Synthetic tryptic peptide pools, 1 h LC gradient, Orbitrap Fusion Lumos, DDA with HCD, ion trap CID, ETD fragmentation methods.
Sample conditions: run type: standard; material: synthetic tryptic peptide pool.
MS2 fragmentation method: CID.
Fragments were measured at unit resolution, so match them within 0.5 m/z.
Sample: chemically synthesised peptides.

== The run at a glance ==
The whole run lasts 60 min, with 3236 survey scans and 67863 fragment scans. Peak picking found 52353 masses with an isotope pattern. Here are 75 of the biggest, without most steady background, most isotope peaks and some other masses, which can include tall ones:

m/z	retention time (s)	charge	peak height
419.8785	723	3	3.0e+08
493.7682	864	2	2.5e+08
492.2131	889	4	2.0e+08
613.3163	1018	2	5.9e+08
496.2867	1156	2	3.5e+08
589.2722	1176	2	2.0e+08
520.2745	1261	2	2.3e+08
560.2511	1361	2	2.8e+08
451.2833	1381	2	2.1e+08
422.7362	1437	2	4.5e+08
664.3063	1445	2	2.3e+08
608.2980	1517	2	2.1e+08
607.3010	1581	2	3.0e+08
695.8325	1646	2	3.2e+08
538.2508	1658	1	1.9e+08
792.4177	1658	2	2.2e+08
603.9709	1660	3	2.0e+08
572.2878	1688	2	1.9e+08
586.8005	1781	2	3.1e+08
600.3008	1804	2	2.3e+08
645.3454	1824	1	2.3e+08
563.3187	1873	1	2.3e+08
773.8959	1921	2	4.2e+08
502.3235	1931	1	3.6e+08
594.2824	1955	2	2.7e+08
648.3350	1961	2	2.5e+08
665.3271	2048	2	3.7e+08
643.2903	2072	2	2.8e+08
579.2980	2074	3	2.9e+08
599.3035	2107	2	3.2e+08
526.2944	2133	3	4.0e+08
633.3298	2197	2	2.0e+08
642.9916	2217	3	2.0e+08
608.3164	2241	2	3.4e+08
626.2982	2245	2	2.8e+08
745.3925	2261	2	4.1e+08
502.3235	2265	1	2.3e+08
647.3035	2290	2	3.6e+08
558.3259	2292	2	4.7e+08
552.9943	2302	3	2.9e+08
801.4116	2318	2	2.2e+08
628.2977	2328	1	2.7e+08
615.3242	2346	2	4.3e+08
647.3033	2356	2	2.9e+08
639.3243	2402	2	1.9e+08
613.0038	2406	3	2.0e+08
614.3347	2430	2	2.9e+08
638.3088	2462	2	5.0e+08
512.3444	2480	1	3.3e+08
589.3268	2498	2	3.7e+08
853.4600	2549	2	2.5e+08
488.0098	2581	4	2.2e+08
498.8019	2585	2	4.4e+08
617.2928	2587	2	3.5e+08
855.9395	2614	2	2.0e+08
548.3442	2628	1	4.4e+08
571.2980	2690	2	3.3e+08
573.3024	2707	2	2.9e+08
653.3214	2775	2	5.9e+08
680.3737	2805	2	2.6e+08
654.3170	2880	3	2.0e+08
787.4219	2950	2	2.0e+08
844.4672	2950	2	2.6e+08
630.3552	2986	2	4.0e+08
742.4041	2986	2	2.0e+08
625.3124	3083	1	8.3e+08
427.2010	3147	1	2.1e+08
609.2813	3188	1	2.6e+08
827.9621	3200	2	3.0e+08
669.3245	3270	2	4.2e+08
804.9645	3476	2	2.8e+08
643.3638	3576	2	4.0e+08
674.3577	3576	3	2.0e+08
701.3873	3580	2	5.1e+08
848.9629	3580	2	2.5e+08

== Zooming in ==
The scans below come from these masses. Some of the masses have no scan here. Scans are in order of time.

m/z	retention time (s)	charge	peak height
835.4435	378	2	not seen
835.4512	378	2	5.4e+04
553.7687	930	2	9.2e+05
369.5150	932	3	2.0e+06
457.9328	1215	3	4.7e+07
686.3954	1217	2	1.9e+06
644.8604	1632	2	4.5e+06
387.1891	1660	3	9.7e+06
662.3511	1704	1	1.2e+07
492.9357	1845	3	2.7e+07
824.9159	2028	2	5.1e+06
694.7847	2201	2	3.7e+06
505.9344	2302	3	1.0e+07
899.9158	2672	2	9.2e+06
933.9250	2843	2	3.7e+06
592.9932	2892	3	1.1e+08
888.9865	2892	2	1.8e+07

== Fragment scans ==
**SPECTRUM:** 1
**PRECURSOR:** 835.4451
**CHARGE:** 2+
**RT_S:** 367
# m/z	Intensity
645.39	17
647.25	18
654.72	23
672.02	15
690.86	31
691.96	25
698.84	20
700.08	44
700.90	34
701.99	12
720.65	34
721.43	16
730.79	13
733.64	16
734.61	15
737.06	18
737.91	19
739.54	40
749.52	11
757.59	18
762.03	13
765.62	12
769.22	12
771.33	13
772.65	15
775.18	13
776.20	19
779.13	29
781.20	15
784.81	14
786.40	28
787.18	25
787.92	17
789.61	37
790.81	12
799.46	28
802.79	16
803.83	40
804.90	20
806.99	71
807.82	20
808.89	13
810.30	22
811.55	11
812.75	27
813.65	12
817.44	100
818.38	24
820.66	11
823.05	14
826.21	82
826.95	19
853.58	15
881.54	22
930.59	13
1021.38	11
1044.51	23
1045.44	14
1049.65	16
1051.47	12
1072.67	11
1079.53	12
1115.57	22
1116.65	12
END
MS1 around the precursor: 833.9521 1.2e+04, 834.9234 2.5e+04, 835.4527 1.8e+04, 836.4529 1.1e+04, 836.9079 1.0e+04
Hits:
  VVGAEVAYFIDVLM(+15.99)K	60%
  another sequence or form	40%
Fragment assignments: 789.61: b8, 826.21: precursor-18^2+, 881.54: y7, 1044.51: y8, 1045.44: y8 M+1, 1049.65: b10, 1115.57: y9, 1116.65: y9 M+1

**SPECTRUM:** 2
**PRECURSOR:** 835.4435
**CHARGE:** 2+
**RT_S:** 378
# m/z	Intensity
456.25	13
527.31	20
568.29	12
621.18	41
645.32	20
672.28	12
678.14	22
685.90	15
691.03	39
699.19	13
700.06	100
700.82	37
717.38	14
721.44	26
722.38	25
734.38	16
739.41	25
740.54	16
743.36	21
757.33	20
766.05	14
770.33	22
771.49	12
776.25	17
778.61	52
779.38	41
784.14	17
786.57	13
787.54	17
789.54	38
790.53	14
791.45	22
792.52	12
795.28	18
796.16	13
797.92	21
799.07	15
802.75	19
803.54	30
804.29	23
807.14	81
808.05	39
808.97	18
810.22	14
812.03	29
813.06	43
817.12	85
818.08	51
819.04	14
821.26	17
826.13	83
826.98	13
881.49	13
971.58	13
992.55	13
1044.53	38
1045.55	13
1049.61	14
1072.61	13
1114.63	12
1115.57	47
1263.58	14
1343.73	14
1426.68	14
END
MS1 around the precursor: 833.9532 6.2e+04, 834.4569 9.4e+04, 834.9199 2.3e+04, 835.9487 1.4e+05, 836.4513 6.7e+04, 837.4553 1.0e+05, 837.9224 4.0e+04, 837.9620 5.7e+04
Hits:
  VVGAEVAYFIDVLM(+15.99)K	90%
Fragment assignments: 456.25: b5, 527.31: a6, 621.18: y5, 717.38: y6-17, 734.38: y6, 789.54: b8, 790.53: b8 M+1, 826.13: precursor-18^2+, 881.49: y7, 1044.53: y8, 1045.55: y8 M+1, 1049.61: b10, 1115.57: y9, 1263.58: b12, 1343.73: y11

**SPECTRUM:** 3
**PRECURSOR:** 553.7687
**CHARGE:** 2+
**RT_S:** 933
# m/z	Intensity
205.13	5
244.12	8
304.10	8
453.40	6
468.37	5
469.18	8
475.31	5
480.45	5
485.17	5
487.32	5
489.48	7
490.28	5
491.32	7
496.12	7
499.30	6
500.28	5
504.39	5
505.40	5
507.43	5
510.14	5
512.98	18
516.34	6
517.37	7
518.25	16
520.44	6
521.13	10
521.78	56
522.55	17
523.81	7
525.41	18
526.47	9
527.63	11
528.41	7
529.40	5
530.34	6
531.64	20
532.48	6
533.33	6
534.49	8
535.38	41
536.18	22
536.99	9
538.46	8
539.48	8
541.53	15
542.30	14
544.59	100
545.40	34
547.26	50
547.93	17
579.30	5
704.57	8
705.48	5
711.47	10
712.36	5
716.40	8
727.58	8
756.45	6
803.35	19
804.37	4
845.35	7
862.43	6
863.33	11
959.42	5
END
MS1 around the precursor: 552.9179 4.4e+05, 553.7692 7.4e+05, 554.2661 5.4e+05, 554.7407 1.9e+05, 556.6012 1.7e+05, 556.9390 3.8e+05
Hits:
  M(+15.99)GVSHSFTPK	99%
Fragment assignments: 205.13: b2, 244.12: y2, 304.10: b3, 475.31: y4-17, 510.14: b5-18, 544.59: precursor-18^2+, 579.30: y5, 716.40: y6, 803.35: y7, 804.37: y7 M+1, 845.35: b8-18, 863.33: b8, 959.42: y9

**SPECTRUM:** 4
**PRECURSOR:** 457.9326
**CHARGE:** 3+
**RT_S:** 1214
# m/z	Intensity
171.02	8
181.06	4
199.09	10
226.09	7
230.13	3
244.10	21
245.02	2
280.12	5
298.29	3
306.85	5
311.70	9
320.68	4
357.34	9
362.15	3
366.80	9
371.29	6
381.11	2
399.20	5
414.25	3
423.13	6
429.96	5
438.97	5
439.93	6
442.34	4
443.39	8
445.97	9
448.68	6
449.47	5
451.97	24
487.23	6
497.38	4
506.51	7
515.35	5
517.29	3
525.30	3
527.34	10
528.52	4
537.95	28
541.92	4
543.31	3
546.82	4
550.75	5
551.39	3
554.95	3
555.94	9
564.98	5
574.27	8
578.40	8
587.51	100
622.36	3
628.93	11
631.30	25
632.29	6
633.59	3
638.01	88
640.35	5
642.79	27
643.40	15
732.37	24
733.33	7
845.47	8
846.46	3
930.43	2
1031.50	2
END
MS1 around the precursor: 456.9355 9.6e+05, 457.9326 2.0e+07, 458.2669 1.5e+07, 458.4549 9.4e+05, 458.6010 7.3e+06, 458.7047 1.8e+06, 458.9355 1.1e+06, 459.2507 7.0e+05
Hits:
  PTVTKITGGSSVPK	99%
Fragment assignments: 171.02: a2, 181.06: b2-18, 199.09: b2, 226.09: y2-18, 244.10: y2, 280.12: b3-18, 298.29: b3, 311.70: b6-18^2+, 320.68: b6^2+, 366.80: y8^2+, 399.20: b4, 451.97: precursor-18^3+, 487.23: y10^2+, 515.35: b11^2+, 517.29: y5, 527.34: b5, 528.52: b5 M+1, 537.95: y11^2+, 555.94: b12-18^2+, 564.98: b12^2+, 574.27: y6, 587.51: y12^2+, 622.36: b6-18, 628.93: y13-18^2+, 631.30: y7, 632.29: y7 M+1, 638.01: y13^2+, 640.35: b6, 732.37: y8, 733.33: y8 M+1, 845.47: y9, 846.46: y9 M+1

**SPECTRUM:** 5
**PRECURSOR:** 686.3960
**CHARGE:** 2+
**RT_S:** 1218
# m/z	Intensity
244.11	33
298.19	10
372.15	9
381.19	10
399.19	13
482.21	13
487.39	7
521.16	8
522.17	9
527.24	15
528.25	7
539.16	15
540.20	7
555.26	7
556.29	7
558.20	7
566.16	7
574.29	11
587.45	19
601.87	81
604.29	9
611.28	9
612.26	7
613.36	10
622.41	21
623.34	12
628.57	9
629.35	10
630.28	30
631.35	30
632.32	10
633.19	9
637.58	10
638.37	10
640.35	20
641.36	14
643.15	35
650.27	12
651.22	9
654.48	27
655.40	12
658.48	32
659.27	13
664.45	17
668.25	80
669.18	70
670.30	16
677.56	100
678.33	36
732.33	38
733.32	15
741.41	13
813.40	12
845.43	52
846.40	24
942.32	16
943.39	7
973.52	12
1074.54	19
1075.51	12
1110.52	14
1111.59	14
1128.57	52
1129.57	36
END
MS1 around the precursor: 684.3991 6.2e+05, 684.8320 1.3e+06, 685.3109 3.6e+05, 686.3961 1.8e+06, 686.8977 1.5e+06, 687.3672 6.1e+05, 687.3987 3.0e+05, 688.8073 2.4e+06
Same neutral mass as scan 4, at another charge and at about the same time. Shared peaks include scan 4's b6, y2, y6, y7, y8, y9, y10^2+ and y12^2+.
Hits:
  PTVTKITGGSSVPK	99%
Fragment assignments: 244.11: y2, 298.19: b3, 381.19: b4-18, 399.19: b4, 487.39: y10^2+, 527.24: b5, 528.25: b5 M+1, 574.29: y6, 587.45: y12^2+, 613.36: b13^2+ or y7-18, 622.41: b6-18, 631.35: y7, 632.32: y7 M+1, 640.35: b6, 677.56: precursor-18^2+, 732.33: y8, 733.32: y8 M+1, 741.41: b7, 845.43: y9, 846.40: y9 M+1, 973.52: y10, 1074.54: y11, 1075.51: y11 M+1, 1110.52: b12-18, 1128.57: b12, 1129.57: b12 M+1

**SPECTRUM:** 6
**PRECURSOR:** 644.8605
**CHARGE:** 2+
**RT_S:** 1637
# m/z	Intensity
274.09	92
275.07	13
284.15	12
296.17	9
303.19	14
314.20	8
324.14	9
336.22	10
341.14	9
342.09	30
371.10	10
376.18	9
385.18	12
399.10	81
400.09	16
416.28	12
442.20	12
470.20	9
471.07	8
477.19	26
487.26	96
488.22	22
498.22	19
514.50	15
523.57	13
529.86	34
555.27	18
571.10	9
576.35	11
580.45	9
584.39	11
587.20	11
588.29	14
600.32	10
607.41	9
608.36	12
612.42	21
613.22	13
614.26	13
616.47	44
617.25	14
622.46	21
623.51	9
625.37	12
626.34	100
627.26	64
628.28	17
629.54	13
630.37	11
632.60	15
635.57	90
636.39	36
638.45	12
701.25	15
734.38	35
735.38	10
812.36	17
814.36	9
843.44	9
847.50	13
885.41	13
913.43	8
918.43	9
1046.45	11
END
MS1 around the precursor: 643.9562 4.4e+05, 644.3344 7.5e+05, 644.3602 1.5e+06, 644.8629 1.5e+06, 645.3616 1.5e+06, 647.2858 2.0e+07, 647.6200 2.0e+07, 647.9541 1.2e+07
Hits:
  LEQALSAVTTQK	99%
Fragment assignments: 371.10: b3, 376.18: y3, 442.20: b4, 477.19: y4, 555.27: b5, 576.35: y5, 588.29: y11^2+, 625.37: b6-17, 635.57: precursor-18^2+, 734.38: y7, 735.38: y7 M+1, 812.36: b8, 847.50: y8, 913.43: b9, 918.43: y9, 1046.45: y10

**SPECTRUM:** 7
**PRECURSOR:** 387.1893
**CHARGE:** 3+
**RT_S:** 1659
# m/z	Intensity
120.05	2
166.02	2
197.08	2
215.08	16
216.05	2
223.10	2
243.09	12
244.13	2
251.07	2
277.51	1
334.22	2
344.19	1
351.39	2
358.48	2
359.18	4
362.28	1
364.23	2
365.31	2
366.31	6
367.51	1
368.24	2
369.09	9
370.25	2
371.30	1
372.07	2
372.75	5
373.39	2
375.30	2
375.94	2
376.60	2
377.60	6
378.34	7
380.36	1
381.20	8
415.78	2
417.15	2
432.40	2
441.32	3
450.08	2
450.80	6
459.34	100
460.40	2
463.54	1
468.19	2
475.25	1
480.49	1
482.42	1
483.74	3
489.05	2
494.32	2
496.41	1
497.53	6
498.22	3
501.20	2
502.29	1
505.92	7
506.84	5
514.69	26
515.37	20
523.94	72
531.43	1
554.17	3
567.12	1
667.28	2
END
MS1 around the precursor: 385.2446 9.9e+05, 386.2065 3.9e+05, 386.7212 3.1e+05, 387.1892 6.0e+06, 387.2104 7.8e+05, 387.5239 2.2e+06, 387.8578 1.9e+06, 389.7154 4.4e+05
Hits:
  IESYLHNHF	99%
Fragment assignments: 120.05: F immonium, 166.02: y1, 215.08: a2, 243.09: b2, 334.22: y5^2+, 417.15: y3, 459.34: y7^2+, 514.69: y8-18^2+, 523.94: y8^2+, 554.17: y4, 667.28: y5

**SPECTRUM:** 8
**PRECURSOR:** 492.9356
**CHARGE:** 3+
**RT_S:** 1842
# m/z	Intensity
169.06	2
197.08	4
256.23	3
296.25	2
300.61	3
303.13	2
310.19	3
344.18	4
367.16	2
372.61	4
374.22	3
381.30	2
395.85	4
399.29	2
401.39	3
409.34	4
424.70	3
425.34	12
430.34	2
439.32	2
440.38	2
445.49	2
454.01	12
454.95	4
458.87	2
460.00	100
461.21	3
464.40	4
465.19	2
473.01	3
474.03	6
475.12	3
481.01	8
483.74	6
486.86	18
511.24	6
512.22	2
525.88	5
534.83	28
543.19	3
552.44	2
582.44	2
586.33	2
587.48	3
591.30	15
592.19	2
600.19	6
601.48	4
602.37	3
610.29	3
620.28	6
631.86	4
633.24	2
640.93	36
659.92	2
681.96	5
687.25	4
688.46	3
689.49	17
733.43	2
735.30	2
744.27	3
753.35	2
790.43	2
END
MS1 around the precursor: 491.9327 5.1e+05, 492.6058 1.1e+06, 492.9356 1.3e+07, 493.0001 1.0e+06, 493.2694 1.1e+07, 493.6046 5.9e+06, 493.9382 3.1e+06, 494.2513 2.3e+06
Hits:
  VPVLPNIGSGGSSHR	99%
Fragment assignments: 197.08: b2, 344.18: y7^2+, 367.16: b7^2+, 372.61: y8^2+, 409.34: b4, 454.01: y14-18^3+, 460.00: y14^3+, 534.83: y11^2+, 543.19: y5, 591.30: y12^2+, 600.19: y6, 620.28: b6, 640.93: y13^2+, 687.25: y7, 689.49: y14^2+, 733.43: b7, 744.27: y8, 790.43: b8

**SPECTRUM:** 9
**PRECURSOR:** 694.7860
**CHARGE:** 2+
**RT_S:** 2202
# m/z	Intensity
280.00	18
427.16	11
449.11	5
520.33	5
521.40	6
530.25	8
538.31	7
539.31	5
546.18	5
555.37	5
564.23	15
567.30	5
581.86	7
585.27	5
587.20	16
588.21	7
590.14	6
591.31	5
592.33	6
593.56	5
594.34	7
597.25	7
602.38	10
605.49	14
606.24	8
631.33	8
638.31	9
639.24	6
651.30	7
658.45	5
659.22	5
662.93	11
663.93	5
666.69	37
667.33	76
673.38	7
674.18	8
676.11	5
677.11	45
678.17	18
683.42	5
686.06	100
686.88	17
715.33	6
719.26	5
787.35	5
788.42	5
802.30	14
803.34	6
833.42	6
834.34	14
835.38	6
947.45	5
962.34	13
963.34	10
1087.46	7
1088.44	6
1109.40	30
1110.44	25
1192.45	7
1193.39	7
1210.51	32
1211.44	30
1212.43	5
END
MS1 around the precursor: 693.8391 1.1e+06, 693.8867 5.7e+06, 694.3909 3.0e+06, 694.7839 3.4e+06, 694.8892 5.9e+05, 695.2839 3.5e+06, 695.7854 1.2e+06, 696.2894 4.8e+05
Hits:
  DSVYHLSC(+57.02)FTC(+57.02)	99%
Fragment assignments: 280.00: y2, 427.16: y3, 587.20: y4, 588.21: y4 M+1, 674.18: y5, 686.06: precursor-18^2+, 715.33: b6, 787.35: y6, 802.30: b7, 803.34: b7 M+1, 962.34: b8, 963.34: b8 M+1, 1087.46: y8, 1088.44: y8 M+1, 1109.40: b9, 1110.44: b9 M+1, 1192.45: b10-18, 1210.51: b10, 1211.44: b10 M+1

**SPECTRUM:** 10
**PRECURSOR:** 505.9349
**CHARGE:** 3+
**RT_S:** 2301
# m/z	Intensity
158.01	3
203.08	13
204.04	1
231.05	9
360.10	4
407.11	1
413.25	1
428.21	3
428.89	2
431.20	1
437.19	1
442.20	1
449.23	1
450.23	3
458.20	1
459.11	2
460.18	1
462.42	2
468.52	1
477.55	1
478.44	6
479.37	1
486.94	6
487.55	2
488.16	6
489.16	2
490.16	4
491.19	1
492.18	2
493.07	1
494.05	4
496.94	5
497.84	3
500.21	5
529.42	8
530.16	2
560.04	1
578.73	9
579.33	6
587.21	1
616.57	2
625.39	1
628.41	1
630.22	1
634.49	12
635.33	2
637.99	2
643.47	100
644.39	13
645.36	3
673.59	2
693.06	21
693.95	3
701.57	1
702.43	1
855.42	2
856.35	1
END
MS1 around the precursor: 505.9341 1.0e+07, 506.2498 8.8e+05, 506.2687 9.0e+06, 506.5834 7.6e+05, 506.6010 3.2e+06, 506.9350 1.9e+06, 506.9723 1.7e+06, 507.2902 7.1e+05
Hits:
  MVEVTTPVHDFLK	99%
Fragment assignments: 203.08: a2, 231.05: b2, 360.10: b3, 428.21: y7^2+, 500.21: precursor-18^3+, 529.42: y9^2+, 578.73: y10^2+, 634.49: y11-18^2+, 643.47: y11^2+, 693.06: y12^2+, 855.42: y7, 856.35: y7 M+1

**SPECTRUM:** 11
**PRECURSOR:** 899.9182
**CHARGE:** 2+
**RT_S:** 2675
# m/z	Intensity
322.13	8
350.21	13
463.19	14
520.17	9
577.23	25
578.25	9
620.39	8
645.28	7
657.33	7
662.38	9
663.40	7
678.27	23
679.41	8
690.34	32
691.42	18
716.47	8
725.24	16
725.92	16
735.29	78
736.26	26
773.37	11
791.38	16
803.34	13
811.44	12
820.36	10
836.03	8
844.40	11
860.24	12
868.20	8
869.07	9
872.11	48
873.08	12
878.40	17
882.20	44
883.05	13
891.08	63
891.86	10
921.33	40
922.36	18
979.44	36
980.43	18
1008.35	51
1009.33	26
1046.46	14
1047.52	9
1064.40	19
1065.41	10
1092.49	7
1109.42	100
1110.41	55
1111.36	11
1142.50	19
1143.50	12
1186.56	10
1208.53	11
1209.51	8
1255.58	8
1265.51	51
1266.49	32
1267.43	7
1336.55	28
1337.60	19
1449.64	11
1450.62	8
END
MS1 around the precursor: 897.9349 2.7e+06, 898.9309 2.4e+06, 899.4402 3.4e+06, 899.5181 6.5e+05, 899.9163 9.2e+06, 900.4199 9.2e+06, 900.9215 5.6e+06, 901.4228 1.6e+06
Hits:
  WYLAGVTSWGTGC(+57.02)GQR	99%
Fragment assignments: 322.13: a2, 350.21: b2, 463.19: b3, 520.17: y4, 577.23: y5, 578.25: y5 M+1, 662.38: a6, 678.27: y6, 679.41: y6 M+1, 690.34: b6, 691.42: b6 M+1, 716.47: y14-18^2+, 725.24: y14^2+, 735.29: y7, 736.26: y7 M+1, 773.37: b7-18, 791.38: b7, 878.40: b8, 891.08: precursor-18^2+, 921.33: y8, 922.36: y8 M+1, 1008.35: y9, 1009.33: y9 M+1, 1046.46: b9-18, 1047.52: b9-18 M+1, 1064.40: b9, 1065.41: b9 M+1, 1092.49: y10-17, 1109.42: y10, 1110.41: y10 M+1, 1208.53: y11, 1209.51: y11 M+1, 1265.51: y12, 1266.49: y12 M+1, 1336.55: y13, 1337.60: y13 M+1, 1449.64: y14, 1450.62: y14 M+1

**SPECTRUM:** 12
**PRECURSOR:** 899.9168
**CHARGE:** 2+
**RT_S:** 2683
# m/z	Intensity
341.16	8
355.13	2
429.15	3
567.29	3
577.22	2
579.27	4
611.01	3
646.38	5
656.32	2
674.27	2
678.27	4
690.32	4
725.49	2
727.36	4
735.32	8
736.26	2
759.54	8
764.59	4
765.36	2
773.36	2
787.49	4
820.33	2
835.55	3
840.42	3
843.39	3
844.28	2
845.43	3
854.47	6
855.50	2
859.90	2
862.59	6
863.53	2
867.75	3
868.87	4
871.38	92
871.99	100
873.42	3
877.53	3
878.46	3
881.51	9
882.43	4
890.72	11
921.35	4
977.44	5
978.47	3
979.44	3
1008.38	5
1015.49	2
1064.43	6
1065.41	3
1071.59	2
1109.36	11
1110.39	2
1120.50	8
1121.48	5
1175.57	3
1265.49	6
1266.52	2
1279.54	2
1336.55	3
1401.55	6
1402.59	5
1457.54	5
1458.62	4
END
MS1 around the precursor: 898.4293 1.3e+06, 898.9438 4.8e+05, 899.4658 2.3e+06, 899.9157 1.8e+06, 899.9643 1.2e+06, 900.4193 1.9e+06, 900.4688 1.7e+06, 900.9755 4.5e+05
The same precursor as scan 11 and at about the same time. The peaks in common include scan 11's y5, y6, y7, y8, y9, y10, y12 and y13.
Hits:
  WYLAGVTSWGTGC(+57.02)GQR	90%
Fragment assignments: 577.22: y5, 678.27: y6, 690.32: b6, 735.32: y7, 736.26: y7 M+1, 773.36: b7-18, 878.46: b8, 890.72: precursor-18^2+, 921.35: y8, 1008.38: y9, 1064.43: b9, 1065.41: b9 M+1, 1109.36: y10, 1110.39: y10 M+1, 1121.48: b10, 1265.49: y12, 1266.52: y12 M+1, 1279.54: b12, 1336.55: y13

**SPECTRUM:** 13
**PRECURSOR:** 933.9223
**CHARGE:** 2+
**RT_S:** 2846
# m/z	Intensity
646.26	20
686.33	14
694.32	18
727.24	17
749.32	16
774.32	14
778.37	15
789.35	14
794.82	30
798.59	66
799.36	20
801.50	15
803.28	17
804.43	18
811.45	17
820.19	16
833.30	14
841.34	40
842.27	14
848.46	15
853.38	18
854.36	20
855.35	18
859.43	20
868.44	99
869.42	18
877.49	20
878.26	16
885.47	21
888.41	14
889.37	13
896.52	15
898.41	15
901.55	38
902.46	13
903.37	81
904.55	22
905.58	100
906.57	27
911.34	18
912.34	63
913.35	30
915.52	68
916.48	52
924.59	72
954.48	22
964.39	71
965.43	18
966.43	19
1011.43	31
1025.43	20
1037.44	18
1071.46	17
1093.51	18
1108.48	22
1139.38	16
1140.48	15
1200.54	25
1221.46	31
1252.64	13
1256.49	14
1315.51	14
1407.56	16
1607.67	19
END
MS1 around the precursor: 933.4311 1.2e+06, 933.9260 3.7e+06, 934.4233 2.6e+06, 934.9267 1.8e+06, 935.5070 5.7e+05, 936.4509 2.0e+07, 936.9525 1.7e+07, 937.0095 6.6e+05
Hits:
  MQEAWKEPAEDC(+57.02)LFL	99%
Fragment assignments: 646.26: b5, 774.32: b6, 778.37: y6-18, 804.43: y13^2+, 868.44: y14^2+ or b14^2+, 903.37: b7, 904.55: b7 M+1, 924.59: precursor-18^2+, 964.39: y8, 965.43: y8 M+1, 1071.46: b9, 1093.51: y9, 1200.54: b10, 1221.46: y10, 1315.51: b11, 1407.56: y11, 1607.67: y13

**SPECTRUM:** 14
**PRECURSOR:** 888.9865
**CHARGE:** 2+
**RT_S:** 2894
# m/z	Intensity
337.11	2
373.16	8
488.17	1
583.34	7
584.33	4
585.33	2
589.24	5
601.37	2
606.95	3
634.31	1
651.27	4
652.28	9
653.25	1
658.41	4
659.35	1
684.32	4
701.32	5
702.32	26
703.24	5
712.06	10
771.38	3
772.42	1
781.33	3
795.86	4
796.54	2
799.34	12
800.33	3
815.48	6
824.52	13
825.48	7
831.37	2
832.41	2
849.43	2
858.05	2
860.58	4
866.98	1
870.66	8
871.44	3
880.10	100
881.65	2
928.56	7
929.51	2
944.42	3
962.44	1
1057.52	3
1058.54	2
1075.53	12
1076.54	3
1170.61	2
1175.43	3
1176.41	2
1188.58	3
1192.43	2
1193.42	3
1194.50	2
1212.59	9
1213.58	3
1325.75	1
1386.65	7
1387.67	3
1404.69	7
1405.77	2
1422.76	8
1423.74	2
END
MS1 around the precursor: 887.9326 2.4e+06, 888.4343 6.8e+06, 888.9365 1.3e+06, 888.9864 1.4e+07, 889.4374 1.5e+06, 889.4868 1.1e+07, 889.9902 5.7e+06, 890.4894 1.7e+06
Hits:
  EGPAPLHFLLLTDTPR	99%
Fragment assignments: 337.11: b4-18, 373.16: y3, 488.17: y4, 589.24: y5, 606.95: y10^2+, 702.32: b7 or y6, 712.06: y12^2+, 795.86: y14^2+, 815.48: y7, 824.52: y15^2+, 831.37: b8-18, 832.41: b8-18 M+1, 849.43: b8, 880.10: precursor-18^2+, 928.56: y8, 929.51: y8 M+1, 944.42: b9-18, 962.44: b9, 1075.53: y9 or b10, 1170.61: b11-18, 1188.58: b11, 1212.59: y10, 1213.58: y10 M+1, 1386.65: b13-18, 1387.67: b13-18 M+1, 1404.69: b13, 1422.76: y12, 1423.74: y12 M+1

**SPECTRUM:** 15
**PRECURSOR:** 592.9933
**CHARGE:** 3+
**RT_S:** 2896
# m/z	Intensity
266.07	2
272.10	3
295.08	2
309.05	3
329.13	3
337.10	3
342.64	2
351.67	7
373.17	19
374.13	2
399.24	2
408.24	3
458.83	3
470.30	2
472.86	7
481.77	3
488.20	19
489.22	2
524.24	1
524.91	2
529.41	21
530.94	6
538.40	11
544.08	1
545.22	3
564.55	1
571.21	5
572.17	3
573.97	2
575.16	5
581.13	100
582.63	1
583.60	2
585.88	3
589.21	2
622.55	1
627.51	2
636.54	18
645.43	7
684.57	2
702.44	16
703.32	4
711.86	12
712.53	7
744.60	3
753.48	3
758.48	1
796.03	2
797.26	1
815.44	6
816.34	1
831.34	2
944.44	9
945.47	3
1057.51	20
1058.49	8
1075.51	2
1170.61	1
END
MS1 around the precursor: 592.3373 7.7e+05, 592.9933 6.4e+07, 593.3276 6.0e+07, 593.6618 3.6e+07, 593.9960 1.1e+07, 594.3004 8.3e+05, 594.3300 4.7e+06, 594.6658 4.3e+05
Same neutral mass as scan 14, at another charge and at about the same time. The peaks in common include scan 14's y3, y4, y7, y12^2+ and y14^2+.
Hits:
  EGPAPLHFLLLTDTPR	99%
Fragment assignments: 272.10: y2, 295.08: y5^2+, 337.10: b4-18, 373.17: y3, 374.13: y3 M+1, 408.24: y7^2+, 472.86: b9-18^2+, 481.77: b9^2+, 488.20: y4, 489.22: y4 M+1, 529.41: b10-18^2+ or y9-18^2+, 538.40: y9^2+ or b10^2+, 571.21: y5-18, 585.88: b11-18^2+, 636.54: b12-18^2+, 645.43: b12^2+, 702.44: y6, 703.32: y6 M+1, 711.86: y12^2+, 753.48: b14^2+, 796.03: y14^2+, 815.44: y7, 816.34: y7 M+1, 944.44: b9-18, 945.47: b9-18 M+1, 1057.51: b10-18 or y9-18

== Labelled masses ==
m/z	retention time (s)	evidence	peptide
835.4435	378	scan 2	VVGAEVAYFIDVLM(+15.99)K
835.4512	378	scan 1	VVGAEVAYFIDVLM(+15.99)K (uncertain)
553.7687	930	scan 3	M(+15.99)GVSHSFTPK
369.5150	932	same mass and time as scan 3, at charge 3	M(+15.99)GVSHSFTPK
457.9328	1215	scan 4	PTVTKITGGSSVPK
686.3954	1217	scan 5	PTVTKITGGSSVPK
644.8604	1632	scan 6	LEQALSAVTTQK
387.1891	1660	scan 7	IESYLHNHF
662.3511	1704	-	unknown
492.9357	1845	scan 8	VPVLPNIGSGGSSHR
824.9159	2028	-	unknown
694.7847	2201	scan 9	DSVYHLSC(+57.02)FTC(+57.02)
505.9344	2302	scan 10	MVEVTTPVHDFLK
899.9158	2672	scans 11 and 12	WYLAGVTSWGTGC(+57.02)GQR
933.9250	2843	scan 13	MQEAWKEPAEDC(+57.02)LFL
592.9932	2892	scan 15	EGPAPLHFLLLTDTPR
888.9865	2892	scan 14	EGPAPLHFLLLTDTPR